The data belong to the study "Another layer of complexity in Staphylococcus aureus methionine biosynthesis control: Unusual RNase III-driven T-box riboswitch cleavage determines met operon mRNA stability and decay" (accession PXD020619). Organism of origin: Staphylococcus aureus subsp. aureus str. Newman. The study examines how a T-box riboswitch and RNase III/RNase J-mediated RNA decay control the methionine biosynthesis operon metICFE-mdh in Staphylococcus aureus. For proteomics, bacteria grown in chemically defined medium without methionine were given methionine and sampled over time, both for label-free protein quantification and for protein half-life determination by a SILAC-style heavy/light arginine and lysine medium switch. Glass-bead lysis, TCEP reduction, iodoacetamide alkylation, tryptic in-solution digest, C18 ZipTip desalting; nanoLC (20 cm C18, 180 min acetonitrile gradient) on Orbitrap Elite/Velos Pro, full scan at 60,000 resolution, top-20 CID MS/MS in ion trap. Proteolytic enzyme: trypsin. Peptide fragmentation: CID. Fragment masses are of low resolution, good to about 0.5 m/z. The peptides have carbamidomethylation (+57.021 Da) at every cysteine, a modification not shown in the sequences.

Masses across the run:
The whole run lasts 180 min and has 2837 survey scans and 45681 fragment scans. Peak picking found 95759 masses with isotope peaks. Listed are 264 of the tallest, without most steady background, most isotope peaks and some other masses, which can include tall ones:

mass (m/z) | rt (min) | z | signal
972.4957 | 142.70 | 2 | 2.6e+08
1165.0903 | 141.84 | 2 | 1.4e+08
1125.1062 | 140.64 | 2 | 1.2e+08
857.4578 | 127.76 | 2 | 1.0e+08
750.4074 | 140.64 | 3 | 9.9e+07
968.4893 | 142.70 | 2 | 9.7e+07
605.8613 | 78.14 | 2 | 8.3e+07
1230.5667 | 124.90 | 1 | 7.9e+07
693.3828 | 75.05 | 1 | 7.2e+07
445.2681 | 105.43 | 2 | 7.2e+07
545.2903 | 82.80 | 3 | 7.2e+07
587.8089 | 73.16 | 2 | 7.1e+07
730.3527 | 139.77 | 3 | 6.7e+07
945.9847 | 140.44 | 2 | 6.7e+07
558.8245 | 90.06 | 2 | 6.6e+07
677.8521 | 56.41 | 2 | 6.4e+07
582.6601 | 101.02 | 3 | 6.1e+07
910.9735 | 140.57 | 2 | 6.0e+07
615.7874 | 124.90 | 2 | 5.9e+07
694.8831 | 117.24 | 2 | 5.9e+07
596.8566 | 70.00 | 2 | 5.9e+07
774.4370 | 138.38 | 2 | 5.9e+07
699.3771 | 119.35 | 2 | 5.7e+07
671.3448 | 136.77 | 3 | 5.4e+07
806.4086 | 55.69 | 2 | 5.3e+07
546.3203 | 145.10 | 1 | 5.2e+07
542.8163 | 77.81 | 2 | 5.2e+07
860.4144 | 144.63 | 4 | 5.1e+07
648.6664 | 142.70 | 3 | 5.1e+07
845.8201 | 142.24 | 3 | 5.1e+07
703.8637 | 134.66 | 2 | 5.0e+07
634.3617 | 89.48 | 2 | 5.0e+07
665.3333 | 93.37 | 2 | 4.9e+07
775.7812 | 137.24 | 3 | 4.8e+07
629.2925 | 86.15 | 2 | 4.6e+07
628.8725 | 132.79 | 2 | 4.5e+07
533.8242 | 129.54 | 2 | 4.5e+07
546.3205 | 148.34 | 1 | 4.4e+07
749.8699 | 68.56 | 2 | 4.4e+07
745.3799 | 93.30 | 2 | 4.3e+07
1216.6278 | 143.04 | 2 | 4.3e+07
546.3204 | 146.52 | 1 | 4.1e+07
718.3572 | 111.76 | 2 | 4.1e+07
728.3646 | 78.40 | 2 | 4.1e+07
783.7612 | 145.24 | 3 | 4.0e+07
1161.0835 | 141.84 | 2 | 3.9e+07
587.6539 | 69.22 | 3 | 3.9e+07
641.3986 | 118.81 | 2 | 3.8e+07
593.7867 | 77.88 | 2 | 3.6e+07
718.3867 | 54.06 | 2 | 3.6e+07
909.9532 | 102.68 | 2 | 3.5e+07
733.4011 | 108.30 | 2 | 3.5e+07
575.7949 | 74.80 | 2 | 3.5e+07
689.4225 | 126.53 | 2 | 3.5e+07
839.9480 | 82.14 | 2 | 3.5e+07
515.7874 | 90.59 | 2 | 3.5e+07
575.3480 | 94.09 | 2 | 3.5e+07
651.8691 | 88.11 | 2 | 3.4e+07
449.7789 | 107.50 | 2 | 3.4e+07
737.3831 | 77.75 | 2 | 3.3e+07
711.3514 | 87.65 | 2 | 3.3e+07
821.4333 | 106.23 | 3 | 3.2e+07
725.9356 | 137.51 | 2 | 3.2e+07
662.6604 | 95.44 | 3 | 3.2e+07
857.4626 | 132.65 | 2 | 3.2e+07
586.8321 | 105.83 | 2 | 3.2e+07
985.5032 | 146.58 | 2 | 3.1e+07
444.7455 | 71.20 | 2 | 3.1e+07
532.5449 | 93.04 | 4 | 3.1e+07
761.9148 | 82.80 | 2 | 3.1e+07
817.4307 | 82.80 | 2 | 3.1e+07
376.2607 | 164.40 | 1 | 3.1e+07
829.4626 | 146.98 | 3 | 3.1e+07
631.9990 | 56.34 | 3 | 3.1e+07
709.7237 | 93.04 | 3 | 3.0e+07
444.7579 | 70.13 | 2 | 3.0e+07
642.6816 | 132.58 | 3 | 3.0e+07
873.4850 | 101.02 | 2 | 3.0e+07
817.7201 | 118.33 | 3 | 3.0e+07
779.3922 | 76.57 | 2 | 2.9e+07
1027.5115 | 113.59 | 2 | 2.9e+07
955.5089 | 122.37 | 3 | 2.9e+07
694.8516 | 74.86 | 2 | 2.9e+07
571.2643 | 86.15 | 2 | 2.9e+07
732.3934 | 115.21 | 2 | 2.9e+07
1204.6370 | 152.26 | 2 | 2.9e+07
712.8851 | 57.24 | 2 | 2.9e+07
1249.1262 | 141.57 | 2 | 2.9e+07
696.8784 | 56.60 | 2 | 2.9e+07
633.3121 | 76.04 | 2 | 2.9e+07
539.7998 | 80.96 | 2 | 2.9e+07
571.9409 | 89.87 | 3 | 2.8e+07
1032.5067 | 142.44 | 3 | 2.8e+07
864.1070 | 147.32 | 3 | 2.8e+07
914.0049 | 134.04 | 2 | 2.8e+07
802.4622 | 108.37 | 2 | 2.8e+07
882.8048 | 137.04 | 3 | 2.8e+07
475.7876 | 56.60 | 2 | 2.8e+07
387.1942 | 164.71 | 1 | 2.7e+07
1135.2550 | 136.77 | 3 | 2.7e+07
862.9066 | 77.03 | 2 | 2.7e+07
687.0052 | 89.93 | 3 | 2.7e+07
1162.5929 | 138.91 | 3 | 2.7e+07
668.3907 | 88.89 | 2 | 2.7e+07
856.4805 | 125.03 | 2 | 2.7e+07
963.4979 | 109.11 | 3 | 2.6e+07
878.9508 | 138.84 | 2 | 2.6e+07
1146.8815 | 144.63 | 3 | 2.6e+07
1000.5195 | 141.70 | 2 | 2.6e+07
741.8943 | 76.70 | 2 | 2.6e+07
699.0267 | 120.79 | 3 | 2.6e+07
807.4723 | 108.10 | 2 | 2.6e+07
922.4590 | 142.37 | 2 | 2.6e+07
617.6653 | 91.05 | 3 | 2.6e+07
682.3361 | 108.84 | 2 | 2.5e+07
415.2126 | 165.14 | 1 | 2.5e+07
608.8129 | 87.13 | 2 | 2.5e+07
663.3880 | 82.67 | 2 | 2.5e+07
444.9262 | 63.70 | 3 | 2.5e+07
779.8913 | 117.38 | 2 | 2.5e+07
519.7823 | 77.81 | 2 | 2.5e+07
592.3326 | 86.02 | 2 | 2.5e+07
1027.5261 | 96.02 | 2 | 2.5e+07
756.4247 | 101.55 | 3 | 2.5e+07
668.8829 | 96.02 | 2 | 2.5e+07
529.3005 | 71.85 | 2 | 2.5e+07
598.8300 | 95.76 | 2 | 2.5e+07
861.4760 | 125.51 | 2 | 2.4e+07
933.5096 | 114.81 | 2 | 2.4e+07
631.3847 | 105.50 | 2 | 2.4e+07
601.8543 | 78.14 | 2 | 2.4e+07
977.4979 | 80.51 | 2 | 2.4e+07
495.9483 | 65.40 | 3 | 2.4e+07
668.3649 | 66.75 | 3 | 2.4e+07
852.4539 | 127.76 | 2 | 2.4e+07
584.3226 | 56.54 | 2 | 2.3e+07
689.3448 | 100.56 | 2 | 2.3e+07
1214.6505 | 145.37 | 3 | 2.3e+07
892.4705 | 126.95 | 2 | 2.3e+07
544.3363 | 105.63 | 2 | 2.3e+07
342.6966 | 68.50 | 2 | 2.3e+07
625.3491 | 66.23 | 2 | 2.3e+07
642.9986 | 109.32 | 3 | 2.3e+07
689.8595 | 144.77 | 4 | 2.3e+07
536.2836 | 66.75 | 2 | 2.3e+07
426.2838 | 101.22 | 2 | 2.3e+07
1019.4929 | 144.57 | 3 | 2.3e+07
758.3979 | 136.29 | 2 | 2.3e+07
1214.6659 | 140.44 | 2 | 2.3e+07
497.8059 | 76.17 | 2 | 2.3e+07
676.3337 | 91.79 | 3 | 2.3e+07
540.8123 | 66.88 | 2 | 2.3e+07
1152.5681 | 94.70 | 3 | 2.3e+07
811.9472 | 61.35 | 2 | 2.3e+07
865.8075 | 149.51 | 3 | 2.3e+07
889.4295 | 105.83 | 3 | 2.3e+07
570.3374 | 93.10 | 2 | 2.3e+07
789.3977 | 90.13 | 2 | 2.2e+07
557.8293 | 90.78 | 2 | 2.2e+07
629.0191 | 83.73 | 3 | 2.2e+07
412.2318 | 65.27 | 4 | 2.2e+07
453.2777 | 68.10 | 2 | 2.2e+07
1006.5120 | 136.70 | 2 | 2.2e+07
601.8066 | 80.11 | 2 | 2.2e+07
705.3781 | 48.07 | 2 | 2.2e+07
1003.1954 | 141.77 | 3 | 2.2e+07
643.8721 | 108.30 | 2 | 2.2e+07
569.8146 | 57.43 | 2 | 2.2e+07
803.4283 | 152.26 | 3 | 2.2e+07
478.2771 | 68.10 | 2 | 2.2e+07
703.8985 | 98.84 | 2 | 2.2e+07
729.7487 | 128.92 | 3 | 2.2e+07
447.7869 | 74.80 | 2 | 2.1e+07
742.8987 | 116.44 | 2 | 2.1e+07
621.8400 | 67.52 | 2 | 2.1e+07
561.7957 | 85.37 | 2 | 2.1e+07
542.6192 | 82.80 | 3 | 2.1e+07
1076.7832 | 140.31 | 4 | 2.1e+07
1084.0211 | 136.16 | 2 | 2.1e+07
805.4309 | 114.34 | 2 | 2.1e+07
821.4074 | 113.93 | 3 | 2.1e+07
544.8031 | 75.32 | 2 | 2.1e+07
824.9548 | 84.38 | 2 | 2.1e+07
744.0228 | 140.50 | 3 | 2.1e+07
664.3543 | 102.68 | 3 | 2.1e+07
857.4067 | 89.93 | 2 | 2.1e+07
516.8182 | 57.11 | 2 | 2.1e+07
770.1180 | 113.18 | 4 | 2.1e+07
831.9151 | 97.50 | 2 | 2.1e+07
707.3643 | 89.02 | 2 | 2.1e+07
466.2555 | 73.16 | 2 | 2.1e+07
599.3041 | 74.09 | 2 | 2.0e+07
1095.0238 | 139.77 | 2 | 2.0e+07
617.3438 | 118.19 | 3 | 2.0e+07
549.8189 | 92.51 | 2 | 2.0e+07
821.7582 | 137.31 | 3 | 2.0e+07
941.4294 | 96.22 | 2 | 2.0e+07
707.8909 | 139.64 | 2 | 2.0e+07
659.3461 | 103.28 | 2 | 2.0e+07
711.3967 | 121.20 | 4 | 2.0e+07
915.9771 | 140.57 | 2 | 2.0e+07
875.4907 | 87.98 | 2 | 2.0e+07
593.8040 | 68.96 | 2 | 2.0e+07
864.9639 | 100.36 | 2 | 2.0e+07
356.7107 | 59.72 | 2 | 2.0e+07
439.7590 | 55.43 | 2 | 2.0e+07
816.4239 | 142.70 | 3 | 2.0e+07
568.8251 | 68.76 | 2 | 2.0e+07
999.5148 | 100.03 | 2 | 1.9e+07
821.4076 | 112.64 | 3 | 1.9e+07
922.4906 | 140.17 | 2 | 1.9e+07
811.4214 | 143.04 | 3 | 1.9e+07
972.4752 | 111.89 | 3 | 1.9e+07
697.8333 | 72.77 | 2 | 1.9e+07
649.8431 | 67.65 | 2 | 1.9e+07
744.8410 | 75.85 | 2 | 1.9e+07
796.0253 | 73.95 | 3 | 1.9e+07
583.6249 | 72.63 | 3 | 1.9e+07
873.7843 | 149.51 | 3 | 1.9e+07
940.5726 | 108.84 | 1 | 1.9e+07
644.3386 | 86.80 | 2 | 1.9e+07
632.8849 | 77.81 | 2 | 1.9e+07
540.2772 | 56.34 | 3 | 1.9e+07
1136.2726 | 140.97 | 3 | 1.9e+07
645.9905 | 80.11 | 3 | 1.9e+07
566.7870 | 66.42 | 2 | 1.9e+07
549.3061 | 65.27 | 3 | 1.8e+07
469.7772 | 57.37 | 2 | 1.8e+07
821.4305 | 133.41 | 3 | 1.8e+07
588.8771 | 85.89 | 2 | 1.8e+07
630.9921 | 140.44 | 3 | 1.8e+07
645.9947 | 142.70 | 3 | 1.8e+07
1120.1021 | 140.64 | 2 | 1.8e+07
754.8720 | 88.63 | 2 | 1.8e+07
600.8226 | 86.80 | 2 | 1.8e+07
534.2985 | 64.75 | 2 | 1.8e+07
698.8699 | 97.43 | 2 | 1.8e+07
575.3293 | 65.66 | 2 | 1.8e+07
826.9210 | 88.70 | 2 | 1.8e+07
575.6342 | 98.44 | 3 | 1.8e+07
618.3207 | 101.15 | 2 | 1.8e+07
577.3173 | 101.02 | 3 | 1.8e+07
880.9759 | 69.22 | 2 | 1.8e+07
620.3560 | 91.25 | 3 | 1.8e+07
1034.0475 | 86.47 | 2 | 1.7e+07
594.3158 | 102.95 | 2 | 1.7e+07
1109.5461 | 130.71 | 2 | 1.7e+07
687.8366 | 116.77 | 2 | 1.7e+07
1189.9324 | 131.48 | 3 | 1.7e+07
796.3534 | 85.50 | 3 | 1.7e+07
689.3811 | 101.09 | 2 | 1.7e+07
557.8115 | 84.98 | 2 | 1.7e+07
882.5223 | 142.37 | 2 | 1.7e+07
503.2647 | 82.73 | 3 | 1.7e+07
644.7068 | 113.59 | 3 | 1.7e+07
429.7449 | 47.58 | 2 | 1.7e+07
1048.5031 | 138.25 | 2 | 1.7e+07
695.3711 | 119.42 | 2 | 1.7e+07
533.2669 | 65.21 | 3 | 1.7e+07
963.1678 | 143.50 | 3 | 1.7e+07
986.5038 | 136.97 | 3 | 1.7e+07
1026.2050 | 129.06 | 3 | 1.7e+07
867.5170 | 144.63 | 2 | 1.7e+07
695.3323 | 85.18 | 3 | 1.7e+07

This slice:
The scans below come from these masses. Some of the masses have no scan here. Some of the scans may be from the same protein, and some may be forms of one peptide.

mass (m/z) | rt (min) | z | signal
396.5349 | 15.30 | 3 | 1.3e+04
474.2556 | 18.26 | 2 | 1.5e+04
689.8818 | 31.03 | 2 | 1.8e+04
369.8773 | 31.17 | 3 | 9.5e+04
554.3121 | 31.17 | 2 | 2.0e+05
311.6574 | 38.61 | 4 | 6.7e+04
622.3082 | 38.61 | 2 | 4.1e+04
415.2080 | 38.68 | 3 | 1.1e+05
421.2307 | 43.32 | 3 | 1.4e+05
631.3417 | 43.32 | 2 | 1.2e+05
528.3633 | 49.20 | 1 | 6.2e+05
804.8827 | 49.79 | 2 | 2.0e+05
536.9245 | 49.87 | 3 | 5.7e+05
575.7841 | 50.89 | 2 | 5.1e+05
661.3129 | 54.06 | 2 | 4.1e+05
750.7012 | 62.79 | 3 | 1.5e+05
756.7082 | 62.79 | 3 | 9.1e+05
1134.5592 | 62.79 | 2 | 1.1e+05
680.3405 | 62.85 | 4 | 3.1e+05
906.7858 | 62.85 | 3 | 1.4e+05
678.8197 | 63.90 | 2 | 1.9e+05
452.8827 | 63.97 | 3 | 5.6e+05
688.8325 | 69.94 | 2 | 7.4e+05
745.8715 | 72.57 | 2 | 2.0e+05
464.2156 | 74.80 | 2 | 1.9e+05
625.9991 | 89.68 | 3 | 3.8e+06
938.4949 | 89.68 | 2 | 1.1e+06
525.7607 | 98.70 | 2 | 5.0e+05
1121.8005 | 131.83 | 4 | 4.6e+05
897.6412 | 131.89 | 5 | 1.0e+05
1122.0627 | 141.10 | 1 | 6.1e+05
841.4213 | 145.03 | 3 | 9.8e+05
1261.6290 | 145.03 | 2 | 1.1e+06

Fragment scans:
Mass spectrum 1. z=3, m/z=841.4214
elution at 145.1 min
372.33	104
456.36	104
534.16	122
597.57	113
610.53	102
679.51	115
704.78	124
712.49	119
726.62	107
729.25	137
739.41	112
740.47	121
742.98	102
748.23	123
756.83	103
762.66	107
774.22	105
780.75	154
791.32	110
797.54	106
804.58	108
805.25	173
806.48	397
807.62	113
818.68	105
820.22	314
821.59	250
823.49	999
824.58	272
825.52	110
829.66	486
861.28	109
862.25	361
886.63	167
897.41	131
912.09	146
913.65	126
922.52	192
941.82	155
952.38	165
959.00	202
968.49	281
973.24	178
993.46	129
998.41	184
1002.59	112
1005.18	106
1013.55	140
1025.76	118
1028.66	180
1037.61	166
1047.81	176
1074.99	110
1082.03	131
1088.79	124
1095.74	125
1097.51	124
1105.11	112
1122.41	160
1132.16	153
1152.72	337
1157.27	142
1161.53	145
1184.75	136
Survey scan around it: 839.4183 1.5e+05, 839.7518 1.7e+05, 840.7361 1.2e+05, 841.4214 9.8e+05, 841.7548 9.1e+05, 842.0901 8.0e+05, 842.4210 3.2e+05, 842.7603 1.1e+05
Peptide: SLETFTMAFAEEATGIPESELIK[Label:13C(6)15N(2)]
Estimated probability: 0.99
Peak assignments: y5 (597.57), b12^2 or b6 (679.51), y13^2 (712.49), y14^2 (748.23), y7-NH3 (806.48), y7-NH3 13C (807.62), y15^2 (821.59), y7 (823.49), y7 13C (824.58), y17^2 (922.52), y18^2 (973.24), y9 (993.46), b9 (1028.66), y21-H2O^2 (1152.72), y21^2 (1161.53), b22^2 (1184.75)

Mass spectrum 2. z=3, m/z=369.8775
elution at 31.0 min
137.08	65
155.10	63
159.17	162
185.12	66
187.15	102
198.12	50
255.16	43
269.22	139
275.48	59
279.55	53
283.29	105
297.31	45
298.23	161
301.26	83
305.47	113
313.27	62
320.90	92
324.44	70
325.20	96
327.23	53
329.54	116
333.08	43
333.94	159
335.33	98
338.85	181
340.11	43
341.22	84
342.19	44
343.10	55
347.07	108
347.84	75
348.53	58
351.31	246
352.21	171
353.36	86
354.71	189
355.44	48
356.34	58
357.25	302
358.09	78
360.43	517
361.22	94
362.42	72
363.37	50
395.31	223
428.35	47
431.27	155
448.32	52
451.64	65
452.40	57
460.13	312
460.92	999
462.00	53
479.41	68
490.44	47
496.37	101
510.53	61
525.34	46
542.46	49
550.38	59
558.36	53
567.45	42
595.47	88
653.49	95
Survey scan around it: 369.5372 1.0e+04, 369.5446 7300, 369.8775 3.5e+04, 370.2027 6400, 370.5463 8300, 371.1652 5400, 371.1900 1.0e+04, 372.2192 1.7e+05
Peptide: R[Label:13C(6)15N(4)]PGTGAYPLR[Label:13C(6)15N(4)]
Estimated probability: 0.98
Peak assignments: y1 (185.12), y2 (298.23), b7^2 (357.25), y3 (395.31), b5 (479.41), b6 (550.38), y4 (558.36)

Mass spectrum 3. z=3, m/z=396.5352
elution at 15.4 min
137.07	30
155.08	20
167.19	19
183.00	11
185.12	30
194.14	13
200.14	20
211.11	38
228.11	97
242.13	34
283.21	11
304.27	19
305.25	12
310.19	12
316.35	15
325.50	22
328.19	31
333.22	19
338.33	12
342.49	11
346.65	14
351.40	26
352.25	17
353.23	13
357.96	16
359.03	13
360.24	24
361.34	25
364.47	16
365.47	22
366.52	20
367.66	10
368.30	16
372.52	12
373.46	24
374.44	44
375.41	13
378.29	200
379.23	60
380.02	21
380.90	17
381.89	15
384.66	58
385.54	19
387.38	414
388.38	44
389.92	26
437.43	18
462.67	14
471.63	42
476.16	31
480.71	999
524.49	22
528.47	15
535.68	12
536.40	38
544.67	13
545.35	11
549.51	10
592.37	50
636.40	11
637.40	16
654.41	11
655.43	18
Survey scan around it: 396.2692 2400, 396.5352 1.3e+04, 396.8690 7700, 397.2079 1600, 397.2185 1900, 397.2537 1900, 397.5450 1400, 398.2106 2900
Peptide: VQPSHDSPANK[Label:13C(6)15N(2)]
Estimated probability: 0.99
Peak assignments: b2 (228.11), b3 (325.50), y9^2 (480.71), y5 (524.49)

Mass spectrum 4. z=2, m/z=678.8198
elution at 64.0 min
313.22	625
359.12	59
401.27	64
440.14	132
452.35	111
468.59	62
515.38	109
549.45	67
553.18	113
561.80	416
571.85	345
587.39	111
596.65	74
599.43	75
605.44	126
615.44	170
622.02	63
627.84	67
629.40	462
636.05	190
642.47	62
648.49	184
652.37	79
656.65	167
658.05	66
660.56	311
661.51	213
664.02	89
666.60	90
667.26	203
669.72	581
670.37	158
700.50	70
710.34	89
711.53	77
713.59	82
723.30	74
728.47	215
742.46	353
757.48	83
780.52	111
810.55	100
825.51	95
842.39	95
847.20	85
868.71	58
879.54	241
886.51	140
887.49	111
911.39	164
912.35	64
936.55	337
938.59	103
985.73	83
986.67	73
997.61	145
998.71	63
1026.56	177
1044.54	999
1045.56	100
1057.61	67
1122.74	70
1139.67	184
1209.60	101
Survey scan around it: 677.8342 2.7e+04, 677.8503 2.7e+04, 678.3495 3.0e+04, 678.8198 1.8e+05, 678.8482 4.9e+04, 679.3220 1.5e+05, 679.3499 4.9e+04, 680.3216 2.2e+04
Peptide: FSWGHINSDQR[Label:13C(6)15N(4)]
Estimated probability: 0.99
Peak assignments: y2 (313.22), y4 (515.38), y9^2 (561.80), y10^2 (605.44), b5 (615.44), y5 (629.40), precursor-H2O^2 (669.72), a6 (700.50), b6-H2O (710.34), b6 (728.47), y6 (742.46), b7-NH3 (825.51), b7 (842.39), y7 (879.54), y8 (936.55), b9-H2O (1026.56), b9 (1044.54), b9 13C (1045.56), y9 (1122.74), y10 (1209.60)

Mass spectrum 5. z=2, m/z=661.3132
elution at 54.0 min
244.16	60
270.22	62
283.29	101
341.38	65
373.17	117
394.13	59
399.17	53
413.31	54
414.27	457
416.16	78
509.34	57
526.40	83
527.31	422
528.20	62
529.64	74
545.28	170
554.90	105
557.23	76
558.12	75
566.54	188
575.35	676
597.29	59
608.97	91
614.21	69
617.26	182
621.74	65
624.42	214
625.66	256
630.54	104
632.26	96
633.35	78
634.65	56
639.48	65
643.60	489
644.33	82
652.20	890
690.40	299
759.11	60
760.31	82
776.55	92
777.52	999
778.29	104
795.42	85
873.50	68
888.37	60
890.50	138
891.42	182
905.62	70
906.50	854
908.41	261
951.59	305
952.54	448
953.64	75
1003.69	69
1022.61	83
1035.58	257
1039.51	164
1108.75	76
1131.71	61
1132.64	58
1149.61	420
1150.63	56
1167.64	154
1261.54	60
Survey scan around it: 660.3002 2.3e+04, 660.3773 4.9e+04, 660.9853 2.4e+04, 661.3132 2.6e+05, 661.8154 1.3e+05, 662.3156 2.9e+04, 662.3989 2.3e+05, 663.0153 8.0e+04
Peptide: ATNEESYLMQK[Label:13C(6)15N(2)]
Estimated probability: 0.99
Peak assignments: b3-NH3 (270.22), y2 (283.29), b4-NH3 (399.17), y3 (414.27), b4 (416.16), y4 (527.31), b5 (545.28), y9-H2O^2 (566.54), y9^2 (575.35), b6-H2O (614.21), b6 (632.26), precursor-H2O^2 (652.20), y5 (690.40), y6 (777.52), b7 (795.42), b8-H2O (890.50), b8-NH3 (891.42), y7 (906.50), b8 (908.41), y8 (1035.58), b9 (1039.51), y9-H2O (1131.71), y9 (1149.61), b10 (1167.64)

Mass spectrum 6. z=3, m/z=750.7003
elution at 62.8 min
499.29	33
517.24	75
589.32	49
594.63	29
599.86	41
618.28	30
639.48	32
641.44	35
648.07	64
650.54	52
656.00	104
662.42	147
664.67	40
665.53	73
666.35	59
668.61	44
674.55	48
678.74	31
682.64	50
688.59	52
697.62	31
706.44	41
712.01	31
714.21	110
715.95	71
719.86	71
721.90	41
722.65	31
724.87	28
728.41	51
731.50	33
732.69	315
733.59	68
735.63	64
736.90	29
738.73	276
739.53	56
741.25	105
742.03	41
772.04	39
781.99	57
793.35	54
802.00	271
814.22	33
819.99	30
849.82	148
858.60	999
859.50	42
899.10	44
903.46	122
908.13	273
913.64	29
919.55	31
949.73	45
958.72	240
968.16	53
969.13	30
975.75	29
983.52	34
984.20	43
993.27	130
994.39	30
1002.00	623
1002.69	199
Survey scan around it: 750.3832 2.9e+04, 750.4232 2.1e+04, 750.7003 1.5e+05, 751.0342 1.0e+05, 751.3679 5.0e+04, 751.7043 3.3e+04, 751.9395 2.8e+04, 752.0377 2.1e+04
Peptide: SCSTVIDRPMTVNTVNNDVK
Estimated probability: 0.99
Peak assignments: y5 (589.32), y14^2 (802.00), y15^2 (858.60), y8 (903.46), y16^2 (908.13), b8 (919.55), y17^2 (958.72), y18^2 (1002.00)

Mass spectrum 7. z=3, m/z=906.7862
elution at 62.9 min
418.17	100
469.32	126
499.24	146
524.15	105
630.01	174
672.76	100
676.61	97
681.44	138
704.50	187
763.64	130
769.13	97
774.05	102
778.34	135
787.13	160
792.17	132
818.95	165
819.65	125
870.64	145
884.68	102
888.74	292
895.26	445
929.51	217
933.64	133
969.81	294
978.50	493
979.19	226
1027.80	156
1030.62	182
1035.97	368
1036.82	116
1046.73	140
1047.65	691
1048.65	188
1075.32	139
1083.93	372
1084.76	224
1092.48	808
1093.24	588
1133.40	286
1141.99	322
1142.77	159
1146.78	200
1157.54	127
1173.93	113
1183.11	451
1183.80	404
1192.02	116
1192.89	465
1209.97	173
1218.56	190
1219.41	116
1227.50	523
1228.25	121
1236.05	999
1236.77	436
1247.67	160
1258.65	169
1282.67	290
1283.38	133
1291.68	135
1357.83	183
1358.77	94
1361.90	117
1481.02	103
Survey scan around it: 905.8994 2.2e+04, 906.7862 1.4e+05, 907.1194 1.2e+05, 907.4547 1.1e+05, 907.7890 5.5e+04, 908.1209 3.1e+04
Compared with scan 6, the neutral mass is about 468.26 Da heavier. Moved by the same mass, divided by the ion's charge: that scan's y14^2 to 1035.97 (y18^2 here), y15^2 to 1092.48 (y19^2 here), y16^2 to 1141.99 (y20^2 here), y17^2 to 1192.89 (y21^2 here), y18^2 to 1236.05 (y22^2 here).
Peptide: SCSTVIDR[Label:13C(6)15N(4)]PMTVNTVNNDVK[Label:13C(6)15N(2)]DAQK[Label:13C(6)15N(2)]
Estimated probability: 0.99
Peak assignments: b4-H2O (418.17), y4 (469.32), b11^2 (630.01), y12^2 (681.44), y6 (704.50), b14^2 (787.13), y7 (819.65), b16-H2O^2 (884.68), y16^2 (895.26), b8 (929.51), y8 (933.64), y17^2 (978.50), y9-NH3 (1030.62), y18^2 (1035.97), y9 (1047.65), y9 13C (1048.65), y19^2 (1092.48), y20^2 (1141.99), y10 (1146.78), b10 (1157.54), b21^2 (1183.11), y21^2 (1192.89), b22^2 (1218.56), y22^2 (1236.05), y11 (1247.67), b11 (1258.65), b23^2 (1282.67), b12 (1357.83), b12 13C (1358.77), y12 (1361.90)

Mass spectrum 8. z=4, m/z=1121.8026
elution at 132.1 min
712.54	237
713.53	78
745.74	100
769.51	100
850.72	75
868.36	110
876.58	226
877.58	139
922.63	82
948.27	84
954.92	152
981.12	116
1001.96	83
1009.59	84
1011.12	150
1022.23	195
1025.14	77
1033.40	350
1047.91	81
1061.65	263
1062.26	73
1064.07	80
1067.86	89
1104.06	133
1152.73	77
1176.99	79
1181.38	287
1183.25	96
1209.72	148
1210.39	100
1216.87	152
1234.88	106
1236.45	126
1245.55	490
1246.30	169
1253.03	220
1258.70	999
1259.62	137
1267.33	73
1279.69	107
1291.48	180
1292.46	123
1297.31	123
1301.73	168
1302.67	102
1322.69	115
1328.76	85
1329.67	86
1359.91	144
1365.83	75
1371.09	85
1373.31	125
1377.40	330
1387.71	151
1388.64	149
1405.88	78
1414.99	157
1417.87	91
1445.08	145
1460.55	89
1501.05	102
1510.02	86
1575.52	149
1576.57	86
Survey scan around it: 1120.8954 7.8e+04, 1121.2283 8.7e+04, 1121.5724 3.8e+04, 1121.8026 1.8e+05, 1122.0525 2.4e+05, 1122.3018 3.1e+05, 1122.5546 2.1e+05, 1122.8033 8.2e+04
Peptide: GK[Label:13C(6)15N(2)]EIYIPLNNDAMENGDLGAINLLTNSDVDQYTDTPSYK[Label:13C(6)15N(2)]R[Label:13C(6)15N(4)]
Estimated probability: 0.90
Peak assignments: b6 (712.54), b6 13C (713.53), y6 (769.51), y23^3 (868.36), b8 (922.63), y17^2 (1011.12), y20^2 (1181.38), y21^2 (1216.87), y22^2 (1245.55), y34^3 or y10-H2O (1258.70), y23^2 (1301.73), y25^2 or b26-H2O^2 (1387.71), y26^2 (1445.08)

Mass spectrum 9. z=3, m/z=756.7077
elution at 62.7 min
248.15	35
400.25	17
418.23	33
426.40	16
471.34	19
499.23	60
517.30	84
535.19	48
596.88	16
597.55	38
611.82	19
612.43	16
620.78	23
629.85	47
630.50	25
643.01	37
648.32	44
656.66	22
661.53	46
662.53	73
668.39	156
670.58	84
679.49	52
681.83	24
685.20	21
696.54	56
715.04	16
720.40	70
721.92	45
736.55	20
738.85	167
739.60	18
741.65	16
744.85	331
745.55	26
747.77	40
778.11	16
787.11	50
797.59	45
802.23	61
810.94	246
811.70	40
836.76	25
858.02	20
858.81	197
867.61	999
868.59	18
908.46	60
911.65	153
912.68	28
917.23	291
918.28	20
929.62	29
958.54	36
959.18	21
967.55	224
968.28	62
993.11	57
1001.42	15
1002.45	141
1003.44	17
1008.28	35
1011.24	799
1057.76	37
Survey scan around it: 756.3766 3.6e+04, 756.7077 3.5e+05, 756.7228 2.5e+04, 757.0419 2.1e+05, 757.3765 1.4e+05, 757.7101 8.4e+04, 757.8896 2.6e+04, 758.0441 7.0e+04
Relative to scan 7, this peptide measures about 450.24 Da lighter. Shared peaks include scan 7's b8, b11^2 and b14^2. Shifted by that mass, divided by the ion's charge: that scan's b23^2 to 1057.76 (b19^2 here), y9 to 597.55 (y5 here), y10 to 696.54 (y6 here), y11 to 797.59 (y7 here), y12 to 911.65 (y8 here).
Peptide: SCSTVIDR[Label:13C(6)15N(4)]PMTVNTVNNDVK[Label:13C(6)15N(2)]
Estimated probability: 0.99
Peak assignments: b2 (248.15), b4-H2O (418.23), b5-H2O (517.30), y5 (597.55), b11^2 (629.85), b6 (648.32), y12^2 or b12-H2O^2 (670.58), y6 (696.54), b14^2 (787.11), y7 (797.59), y14^2 (810.94), b15^2 (836.76), y15-H2O^2 (858.81), y15^2 (867.61), y8 (911.65), y8 13C (912.68), y16^2 (917.23), b8 (929.62), y17^2 (967.55), y18-H2O^2 or y18-NH3^2 (1002.45), b18^2 (1008.28), y18^2 (1011.24), b19^2 (1057.76)

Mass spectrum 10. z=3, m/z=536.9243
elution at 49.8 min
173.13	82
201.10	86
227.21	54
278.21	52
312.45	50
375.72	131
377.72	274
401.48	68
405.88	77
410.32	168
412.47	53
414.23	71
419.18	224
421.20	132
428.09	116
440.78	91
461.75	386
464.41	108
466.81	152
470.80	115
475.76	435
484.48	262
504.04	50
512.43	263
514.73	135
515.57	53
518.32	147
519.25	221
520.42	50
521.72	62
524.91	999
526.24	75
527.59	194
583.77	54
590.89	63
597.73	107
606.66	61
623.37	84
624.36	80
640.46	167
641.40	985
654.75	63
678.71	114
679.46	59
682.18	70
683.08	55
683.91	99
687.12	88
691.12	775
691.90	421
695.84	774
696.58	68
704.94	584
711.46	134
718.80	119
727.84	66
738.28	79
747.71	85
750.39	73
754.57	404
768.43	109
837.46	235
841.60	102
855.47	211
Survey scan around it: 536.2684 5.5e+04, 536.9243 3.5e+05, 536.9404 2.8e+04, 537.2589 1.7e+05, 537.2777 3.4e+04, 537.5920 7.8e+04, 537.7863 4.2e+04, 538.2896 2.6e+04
Peptide: TVGHGGDSGSIEDLEK[Label:13C(6)15N(2)]
Estimated probability: 0.99
Peak assignments: b2 (201.10), b11-H2O^2 (475.76), y4 (512.43), y5 (641.40), y14^2 (704.94), b8 (711.46), y6 (754.57), b9 (768.43), b10-H2O (837.46), y7 (841.60), b10 (855.47)

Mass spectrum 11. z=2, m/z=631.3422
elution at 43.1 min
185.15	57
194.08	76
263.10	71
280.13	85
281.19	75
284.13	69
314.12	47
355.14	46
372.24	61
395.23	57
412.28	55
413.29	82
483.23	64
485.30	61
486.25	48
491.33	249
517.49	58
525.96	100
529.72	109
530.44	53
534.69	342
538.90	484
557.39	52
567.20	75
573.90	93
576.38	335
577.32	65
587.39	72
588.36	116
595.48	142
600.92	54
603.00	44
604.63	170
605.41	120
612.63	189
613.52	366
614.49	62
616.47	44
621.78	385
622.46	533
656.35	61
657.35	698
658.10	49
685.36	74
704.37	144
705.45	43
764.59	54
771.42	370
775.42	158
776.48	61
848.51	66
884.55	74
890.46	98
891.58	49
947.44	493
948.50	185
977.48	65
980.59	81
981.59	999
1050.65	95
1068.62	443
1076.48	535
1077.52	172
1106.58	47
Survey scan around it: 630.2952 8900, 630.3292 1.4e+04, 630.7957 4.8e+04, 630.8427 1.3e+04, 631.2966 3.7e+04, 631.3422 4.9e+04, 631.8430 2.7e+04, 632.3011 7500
Peptide: GK[Label:13C(6)15N(2)]SPLNPNNFR[Label:13C(6)15N(4)]
Estimated probability: 0.99
Peak assignments: y1 (185.15), b2 (194.08), b3-H2O (263.10), b3 (281.19), b5 (491.33), y9-H2O^2 (525.96), y9^2 (534.69), b6-H2O (587.39), b6-NH3 (588.36), y10^2 (603.00), b6 (605.41), precursor-H2O^2 (622.46), y5 (657.35), b7-NH3 (685.36), y6 (771.42), y7 (884.55), y8 (981.59), y9-H2O (1050.65), y9 (1068.62)

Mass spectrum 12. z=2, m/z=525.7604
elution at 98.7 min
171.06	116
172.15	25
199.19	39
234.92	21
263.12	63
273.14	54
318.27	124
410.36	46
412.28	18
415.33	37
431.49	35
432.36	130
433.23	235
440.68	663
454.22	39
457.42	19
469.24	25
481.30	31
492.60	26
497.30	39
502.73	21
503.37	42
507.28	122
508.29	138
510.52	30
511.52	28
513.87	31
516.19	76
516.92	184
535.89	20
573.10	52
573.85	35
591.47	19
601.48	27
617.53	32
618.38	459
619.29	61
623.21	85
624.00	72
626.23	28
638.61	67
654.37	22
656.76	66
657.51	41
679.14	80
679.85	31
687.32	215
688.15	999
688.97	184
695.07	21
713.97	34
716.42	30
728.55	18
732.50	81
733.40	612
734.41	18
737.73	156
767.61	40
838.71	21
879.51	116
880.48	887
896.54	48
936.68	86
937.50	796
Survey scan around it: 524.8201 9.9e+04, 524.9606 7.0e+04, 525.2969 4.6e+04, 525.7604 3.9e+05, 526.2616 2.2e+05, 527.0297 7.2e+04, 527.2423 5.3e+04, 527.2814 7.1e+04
Peptide: LGFDWNYK[Label:13C(6)15N(2)]
Estimated probability: 0.99
Peak assignments: b2 (171.06), y2 or b3 (318.27), y3 (432.36), b4 (433.23), y6^2 (440.68), y7^2 (469.24), precursor-H2O^2 (516.92), y4 (618.38), y5 (733.40), y5 13C (734.41), b7-NH3 (879.51), y6 (880.48), b7 (896.54), y7 (937.50)

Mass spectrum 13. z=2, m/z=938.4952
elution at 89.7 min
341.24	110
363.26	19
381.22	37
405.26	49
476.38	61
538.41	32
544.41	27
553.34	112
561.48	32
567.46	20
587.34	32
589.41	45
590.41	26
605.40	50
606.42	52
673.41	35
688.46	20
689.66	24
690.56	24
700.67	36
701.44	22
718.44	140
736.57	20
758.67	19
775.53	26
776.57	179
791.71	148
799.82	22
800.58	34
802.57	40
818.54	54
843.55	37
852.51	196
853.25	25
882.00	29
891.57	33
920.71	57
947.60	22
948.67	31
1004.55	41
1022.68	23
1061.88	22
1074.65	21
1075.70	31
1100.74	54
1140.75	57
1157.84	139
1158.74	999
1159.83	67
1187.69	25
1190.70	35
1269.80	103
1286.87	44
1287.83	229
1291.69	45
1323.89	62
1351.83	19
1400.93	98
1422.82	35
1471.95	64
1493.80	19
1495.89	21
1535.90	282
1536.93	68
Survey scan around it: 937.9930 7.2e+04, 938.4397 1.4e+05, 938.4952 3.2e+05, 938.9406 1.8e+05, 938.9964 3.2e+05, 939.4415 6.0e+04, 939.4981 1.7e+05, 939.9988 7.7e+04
Peptide: LYQALEPLGDSKLDWK
Estimated probability: 0.99
Peak assignments: b3 (405.26), b4 (476.38), y4-NH3 (544.41), b5 (589.41), y5 (689.66), b6 (718.44), y6 (776.57), y14-H2O^2 (791.71), y14^2 (800.58), y7 (891.57), y8 (948.67), b10 (1100.74), y10-H2O (1140.75), y10 (1158.74), y10 13C (1159.83), b11 (1187.69), y11-H2O (1269.80), y11 (1287.83), y12 (1400.93), y13 (1471.95)

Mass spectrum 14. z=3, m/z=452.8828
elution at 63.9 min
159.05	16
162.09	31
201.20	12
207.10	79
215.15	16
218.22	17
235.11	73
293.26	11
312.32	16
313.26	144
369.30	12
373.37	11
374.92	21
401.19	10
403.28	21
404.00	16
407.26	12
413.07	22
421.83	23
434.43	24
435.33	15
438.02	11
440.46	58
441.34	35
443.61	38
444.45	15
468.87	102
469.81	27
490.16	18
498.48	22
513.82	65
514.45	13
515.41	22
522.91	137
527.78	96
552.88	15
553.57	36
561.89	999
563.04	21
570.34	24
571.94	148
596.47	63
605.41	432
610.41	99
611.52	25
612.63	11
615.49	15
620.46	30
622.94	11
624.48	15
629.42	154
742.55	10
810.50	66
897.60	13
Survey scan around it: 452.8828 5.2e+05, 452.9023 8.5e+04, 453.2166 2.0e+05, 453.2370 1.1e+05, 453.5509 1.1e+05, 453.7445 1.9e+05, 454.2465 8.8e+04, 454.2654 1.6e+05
Same neutral mass as scan 4, at another charge and at about the same time. Recurring here: scan 4's y2, y4, y5, y9^2 and y10^2.
Peptide: FSWGHINSDQR[Label:13C(6)15N(4)]
Estimated probability: 0.99
Peak assignments: a2 (207.10), b2 (235.11), y2 (313.26), b3-H2O (403.28), b7^2 (421.83), y7^2 (440.46), y8^2 (468.87), b9-H2O^2 (513.82), y4 (515.41), b9^2 (522.91), y9^2 (561.89), y10-H2O^2 (596.47), y10^2 (605.41), y5 (629.42)

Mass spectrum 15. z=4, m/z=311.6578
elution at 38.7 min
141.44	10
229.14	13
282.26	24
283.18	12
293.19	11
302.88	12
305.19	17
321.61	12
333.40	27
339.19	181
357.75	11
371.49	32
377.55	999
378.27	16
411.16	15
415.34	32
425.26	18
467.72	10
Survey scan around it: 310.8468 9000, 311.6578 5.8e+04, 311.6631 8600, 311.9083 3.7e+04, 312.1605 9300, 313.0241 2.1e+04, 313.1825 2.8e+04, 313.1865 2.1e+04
Peptide: IDWDR[Label:13C(6)15N(4)]EHPR[Label:13C(6)15N(4)]
Estimated probability: 0.95
Peak assignments: y2 (282.26), y7^3 (339.19), y8^3 (377.55)

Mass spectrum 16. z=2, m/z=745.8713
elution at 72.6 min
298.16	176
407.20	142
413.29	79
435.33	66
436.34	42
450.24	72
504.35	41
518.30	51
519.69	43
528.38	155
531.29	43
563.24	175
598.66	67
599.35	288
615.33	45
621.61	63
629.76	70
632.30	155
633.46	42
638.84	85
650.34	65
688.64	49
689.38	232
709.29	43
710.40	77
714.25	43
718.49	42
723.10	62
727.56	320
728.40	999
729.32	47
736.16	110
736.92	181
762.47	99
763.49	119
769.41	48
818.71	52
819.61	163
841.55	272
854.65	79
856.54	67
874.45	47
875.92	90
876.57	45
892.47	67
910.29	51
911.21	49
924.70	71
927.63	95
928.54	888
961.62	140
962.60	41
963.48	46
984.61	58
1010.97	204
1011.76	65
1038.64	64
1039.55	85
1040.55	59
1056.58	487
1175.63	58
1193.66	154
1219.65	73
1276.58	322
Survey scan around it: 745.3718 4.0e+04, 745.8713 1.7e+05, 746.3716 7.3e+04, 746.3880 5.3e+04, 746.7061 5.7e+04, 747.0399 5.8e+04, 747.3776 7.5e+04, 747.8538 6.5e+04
Peptide: ITGYQSIEADDIR[Label:13C(6)15N(4)]
Estimated probability: 0.99
Peak assignments: y2 (298.16), a4 (407.20), y3 (413.29), b4 (435.33), y4 (528.38), b5 (563.24), y5 (599.35), b6-H2O (632.30), y11^2 (638.84), b6 (650.34), y12^2 (689.38), y6-H2O (710.40), y6 (728.40), y6 13C (729.32), precursor-H2O^2 (736.92), b7 (763.49), y7 (841.55), b8-H2O (874.45), b8 (892.47), y8 (928.54), b9 (963.48), y9-H2O (1038.64), y9-NH3 (1039.55), y9-NH3 13C (1040.55), y9 (1056.58), b11-H2O (1175.63), b11 (1193.66), y10 (1219.65), y11 (1276.58)

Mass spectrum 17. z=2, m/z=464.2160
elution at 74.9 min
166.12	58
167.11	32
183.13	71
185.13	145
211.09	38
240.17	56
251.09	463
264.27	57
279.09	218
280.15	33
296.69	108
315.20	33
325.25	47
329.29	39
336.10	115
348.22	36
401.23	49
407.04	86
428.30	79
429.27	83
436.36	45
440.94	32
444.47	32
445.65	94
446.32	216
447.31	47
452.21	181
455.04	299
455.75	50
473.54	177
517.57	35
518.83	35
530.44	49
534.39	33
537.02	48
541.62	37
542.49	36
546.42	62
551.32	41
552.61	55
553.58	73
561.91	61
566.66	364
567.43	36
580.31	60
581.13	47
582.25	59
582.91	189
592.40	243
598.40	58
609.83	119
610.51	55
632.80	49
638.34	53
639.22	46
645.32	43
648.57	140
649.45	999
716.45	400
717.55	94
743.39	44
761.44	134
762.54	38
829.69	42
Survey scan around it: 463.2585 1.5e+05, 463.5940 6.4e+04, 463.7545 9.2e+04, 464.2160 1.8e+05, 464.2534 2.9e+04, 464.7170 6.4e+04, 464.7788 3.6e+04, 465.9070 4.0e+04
Peptide: DYGPFYR[Label:13C(6)15N(4)]
Estimated probability: 0.95
Peak assignments: y1 (185.13), a2 (251.09), b2 (279.09), y4^2 (296.69), b3 (336.10), y2 (348.22), y6^2 (407.04), precursor-H2O^2 (455.04), b5 (580.31), y4 (592.40), y5 (649.45), b6 (743.39)

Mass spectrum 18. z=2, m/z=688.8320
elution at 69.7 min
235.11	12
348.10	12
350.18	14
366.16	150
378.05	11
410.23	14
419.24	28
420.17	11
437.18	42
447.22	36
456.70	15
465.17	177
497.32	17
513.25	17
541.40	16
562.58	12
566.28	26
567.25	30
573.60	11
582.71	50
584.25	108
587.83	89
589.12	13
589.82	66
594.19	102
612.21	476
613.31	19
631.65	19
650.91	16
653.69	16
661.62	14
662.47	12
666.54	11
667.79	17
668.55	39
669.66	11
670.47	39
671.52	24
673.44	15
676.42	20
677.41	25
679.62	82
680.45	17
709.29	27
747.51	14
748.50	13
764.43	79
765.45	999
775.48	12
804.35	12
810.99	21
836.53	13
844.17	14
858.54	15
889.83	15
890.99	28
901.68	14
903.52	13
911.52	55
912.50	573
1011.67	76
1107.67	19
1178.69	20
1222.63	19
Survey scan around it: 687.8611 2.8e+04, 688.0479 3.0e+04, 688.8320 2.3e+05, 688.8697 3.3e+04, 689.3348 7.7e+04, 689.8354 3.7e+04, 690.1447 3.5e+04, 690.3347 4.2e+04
Peptide: SDYVFPGNQVDK[Label:13C(6)15N(2)]
Estimated probability: 0.99
Peak assignments: b3 (366.16), a4 (437.18), b4-H2O (447.22), b4 (465.17), a5 (584.25), y10^2 (587.83), b5-H2O (594.19), b5 (612.21), b5 13C (613.31), y6 (668.55), y6 13C (669.66), precursor-H2O^2 (679.62), b6 (709.29), y7 (765.45), y8 (912.50), y9 (1011.67)

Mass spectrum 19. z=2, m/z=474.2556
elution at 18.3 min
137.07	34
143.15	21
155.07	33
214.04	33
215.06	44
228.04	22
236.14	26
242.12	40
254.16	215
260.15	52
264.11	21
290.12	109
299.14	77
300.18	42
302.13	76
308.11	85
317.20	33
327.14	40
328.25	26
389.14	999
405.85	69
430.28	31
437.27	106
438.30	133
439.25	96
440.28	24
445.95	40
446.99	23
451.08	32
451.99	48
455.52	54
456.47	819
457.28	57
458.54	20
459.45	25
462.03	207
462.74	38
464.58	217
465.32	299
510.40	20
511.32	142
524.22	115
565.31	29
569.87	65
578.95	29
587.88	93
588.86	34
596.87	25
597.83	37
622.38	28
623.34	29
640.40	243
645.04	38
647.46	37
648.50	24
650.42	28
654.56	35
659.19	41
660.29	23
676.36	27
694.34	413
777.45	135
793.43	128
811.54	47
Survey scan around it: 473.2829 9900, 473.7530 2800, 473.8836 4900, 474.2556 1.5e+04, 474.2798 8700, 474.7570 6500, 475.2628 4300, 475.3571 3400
Peptide: GIHEGAEVK[Label:13C(6)15N(2)]
Estimated probability: 0.99
Peak assignments: a2 (143.15), y1 (155.07), y2 (254.16), b3-H2O (290.12), b3 (308.11), y7^2 (389.14), b4 (437.27), precursor-H2O^2 (465.32), y5 (511.32), b6 (565.31), y6-H2O (622.38), y6-NH3 (623.34), y6 (640.40), b7-H2O (676.36), b7 (694.34), y7 (777.45), b8 (793.43)

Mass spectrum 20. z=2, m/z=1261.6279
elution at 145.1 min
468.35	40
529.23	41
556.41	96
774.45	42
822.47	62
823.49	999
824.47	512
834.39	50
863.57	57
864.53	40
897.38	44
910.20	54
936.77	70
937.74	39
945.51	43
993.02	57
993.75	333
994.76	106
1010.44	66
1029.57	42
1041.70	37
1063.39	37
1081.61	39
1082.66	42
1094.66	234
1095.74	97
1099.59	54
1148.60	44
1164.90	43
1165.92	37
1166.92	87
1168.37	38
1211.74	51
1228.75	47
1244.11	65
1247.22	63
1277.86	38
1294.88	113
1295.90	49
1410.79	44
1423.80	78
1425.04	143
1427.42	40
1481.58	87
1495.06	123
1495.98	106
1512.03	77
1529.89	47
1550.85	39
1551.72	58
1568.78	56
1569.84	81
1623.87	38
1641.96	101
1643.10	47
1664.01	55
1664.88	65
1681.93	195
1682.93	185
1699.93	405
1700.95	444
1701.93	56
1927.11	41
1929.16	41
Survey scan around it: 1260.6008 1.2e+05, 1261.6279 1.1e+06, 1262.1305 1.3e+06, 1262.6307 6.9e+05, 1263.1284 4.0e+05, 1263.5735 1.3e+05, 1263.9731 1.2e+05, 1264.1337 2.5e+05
Peptide: SLETFTMAFAEEATGIPESELIK[Label:13C(6)15N(2)]
Estimated probability: 0.90
Peak assignments: y7 (823.49), y7 13C (824.47), b8-H2O (863.57), b8-H2O 13C (864.53), y8 (936.77), y8 13C (937.74), y9 (993.75), y9 13C (994.76), b10-H2O (1081.61), y10 (1094.66), y10 13C (1095.74), b10 (1099.59), b11 (1228.75), y12-NH3 (1277.86), y12 (1294.88), y12 13C (1295.90), b13-H2O (1410.79), y13 (1423.80), y14 (1495.06), y14 13C (1495.98), b14 (1529.89), b15-H2O (1568.78), b15-NH3 (1569.84), y15-H2O (1623.87), y15 (1641.96), y15 13C (1643.10), b16-H2O (1681.93), b16-H2O 13C (1682.93), b16 (1699.93), b16 13C (1700.95), y18-H2O (1927.11)

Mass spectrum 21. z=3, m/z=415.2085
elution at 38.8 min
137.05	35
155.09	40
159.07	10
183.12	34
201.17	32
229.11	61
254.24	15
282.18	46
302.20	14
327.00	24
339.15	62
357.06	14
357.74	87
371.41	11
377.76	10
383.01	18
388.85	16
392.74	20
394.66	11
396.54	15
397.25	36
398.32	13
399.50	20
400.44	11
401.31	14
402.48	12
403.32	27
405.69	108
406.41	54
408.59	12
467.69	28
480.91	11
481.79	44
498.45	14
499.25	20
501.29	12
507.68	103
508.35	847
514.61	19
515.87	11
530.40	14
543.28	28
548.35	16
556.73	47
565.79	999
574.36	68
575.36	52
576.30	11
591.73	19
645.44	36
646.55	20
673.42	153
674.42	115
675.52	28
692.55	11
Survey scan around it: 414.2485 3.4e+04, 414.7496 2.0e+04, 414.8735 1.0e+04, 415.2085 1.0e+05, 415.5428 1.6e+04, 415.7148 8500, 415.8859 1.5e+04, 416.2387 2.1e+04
Peptide: IDWDR[Label:13C(6)15N(4)]EHPR[Label:13C(6)15N(4)]
Estimated probability: 0.98
Peak assignments: a2 (201.17), b2 (229.11), y2 (282.18), y5^2 (357.74), b3-H2O (397.25), b3-H2O 13C (398.32), b7^2 (481.79), y7^2 (508.35), y8^2 (565.79)

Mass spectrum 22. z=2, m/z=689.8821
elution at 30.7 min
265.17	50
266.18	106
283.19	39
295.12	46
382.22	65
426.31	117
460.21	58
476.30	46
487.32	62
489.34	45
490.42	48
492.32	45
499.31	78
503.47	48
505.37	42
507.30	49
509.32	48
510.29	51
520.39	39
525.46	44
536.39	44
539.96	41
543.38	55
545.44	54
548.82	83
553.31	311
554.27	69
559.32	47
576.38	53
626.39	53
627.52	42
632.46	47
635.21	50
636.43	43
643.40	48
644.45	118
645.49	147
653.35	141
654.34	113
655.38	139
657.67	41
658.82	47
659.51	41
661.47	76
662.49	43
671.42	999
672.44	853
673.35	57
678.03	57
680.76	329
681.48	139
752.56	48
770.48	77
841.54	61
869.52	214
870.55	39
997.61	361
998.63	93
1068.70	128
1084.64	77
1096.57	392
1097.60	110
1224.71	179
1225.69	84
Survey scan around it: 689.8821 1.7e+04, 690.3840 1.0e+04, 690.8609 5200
Peptide: R[Label:13C(6)15N(4)]QPQYSVQVQK[Label:13C(6)15N(2)]
Estimated probability: 0.99
Peak assignments: y2-H2O (265.17), y2-NH3 (266.18), y2 (283.19), b2 (295.12), y3 (382.22), b7-H2O^2 (426.31), b4-NH3 (503.47), y4 (510.29), b4 (520.39), b9^2 (548.82), a5 (655.38), precursor-H2O^2 (680.76), b6-H2O (752.56), b6 (770.48), b7 (869.52), b7 13C (870.55), b8 (997.61), b8 13C (998.63), a9 (1068.70), y9 (1084.64), b9 (1096.57), b9 13C (1097.60), b10 (1224.71), b10 13C (1225.69)

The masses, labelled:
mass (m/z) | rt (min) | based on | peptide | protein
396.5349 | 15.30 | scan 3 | VQPSHDSPANK[Label:13C(6)15N(2)] | SAV2309 (or a close relative)
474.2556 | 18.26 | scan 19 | GIHEGAEVK[Label:13C(6)15N(2)] | SAV2309 (or a close relative)
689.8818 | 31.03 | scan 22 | R[Label:13C(6)15N(4)]QPQYSVQVQK[Label:13C(6)15N(2)] | a variant or close relative of SAV2309
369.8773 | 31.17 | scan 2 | R[Label:13C(6)15N(4)]PGTGAYPLR[Label:13C(6)15N(4)] | SAV2309 (or a close relative)
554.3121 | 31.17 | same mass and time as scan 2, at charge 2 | R[Label:13C(6)15N(4)]PGTGAYPLR[Label:13C(6)15N(4)] | SAV2309 (or a close relative)
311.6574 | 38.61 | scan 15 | IDWDR[Label:13C(6)15N(4)]EHPR[Label:13C(6)15N(4)] | SAV2309 (or a close relative)
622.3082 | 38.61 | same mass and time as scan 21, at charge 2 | IDWDR[Label:13C(6)15N(4)]EHPR[Label:13C(6)15N(4)] | SAV2309 (or a close relative)
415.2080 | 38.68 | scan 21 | IDWDR[Label:13C(6)15N(4)]EHPR[Label:13C(6)15N(4)] | SAV2309 (or a close relative)
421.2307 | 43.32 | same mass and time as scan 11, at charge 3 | GK[Label:13C(6)15N(2)]SPLNPNNFR[Label:13C(6)15N(4)] | SAV2309 (or a close relative)
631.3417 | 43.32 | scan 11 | GK[Label:13C(6)15N(2)]SPLNPNNFR[Label:13C(6)15N(4)] | SAV2309 (or a close relative)
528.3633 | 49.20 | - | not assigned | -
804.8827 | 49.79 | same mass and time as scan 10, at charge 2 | TVGHGGDSGSIEDLEK[Label:13C(6)15N(2)] | SAV2309 (or a close relative)
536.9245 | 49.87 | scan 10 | TVGHGGDSGSIEDLEK[Label:13C(6)15N(2)] | SAV2309 (or a close relative)
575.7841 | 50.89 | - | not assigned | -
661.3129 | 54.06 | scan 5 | ATNEESYLMQK[Label:13C(6)15N(2)] | SAV2309 (or a close relative)
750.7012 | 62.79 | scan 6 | SCSTVIDRPMTVNTVNNDVK | SAV2309 (or a close relative)
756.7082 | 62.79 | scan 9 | SCSTVIDR[Label:13C(6)15N(4)]PMTVNTVNNDVK[Label:13C(6)15N(2)] | SAV2309 (or a close relative)
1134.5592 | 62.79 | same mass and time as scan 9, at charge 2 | SCSTVIDR[Label:13C(6)15N(4)]PMTVNTVNNDVK[Label:13C(6)15N(2)] | SAV2309 (or a close relative)
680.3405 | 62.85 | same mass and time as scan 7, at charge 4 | SCSTVIDR[Label:13C(6)15N(4)]PMTVNTVNNDVK[Label:13C(6)15N(2)]DAQK[Label:13C(6)15N(2)] | SAV2309 (or a close relative)
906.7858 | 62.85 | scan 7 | SCSTVIDR[Label:13C(6)15N(4)]PMTVNTVNNDVK[Label:13C(6)15N(2)]DAQK[Label:13C(6)15N(2)] | SAV2309 (or a close relative)
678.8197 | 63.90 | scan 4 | FSWGHINSDQR[Label:13C(6)15N(4)] | SAV2309 (or a close relative)
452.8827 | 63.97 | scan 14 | FSWGHINSDQR[Label:13C(6)15N(4)] | SAV2309 (or a close relative)
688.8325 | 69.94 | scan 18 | SDYVFPGNQVDK[Label:13C(6)15N(2)] | SAV2309 (or a close relative)
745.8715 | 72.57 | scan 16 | ITGYQSIEADDIR[Label:13C(6)15N(4)] | SAV2309 (or a close relative)
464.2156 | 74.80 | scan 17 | DYGPFYR[Label:13C(6)15N(4)] | SAV2309 (or a close relative)
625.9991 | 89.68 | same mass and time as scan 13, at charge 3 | LYQALEPLGDSKLDWK | a variant or close relative of SAV2309
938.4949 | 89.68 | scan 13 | LYQALEPLGDSKLDWK | a variant or close relative of SAV2309
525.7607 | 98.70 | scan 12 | LGFDWNYK[Label:13C(6)15N(2)] | SAV2309 (or a close relative)
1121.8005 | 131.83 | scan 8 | GK[Label:13C(6)15N(2)]EIYIPLNNDAMENGDLGAINLLTNSDVDQYTDTPSYK[Label:13C(6)15N(2)]R[Label:13C(6)15N(4)] | SAV2309 (or a close relative)
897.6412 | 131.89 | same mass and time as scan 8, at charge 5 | GK[Label:13C(6)15N(2)]EIYIPLNNDAMENGDLGAINLLTNSDVDQYTDTPSYK[Label:13C(6)15N(2)]R[Label:13C(6)15N(4)] | SAV2309 (or a close relative)
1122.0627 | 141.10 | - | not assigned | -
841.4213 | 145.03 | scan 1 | SLETFTMAFAEEATGIPESELIK[Label:13C(6)15N(2)] | SAV2309 (or a close relative)
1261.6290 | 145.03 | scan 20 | SLETFTMAFAEEATGIPESELIK[Label:13C(6)15N(2)] | SAV2309 (or a close relative)

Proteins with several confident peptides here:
- Scans 1, 2, 3, 4, 5, 6, 7, 8, 9, 10, 11, 12, 13, 14, 15, 16, 17, 18, 19, 20, 21 and 22: 18 peptides of Putative formate dehydrogenase SAV2309 (SAV2309, Q931G2) or of its close relatives.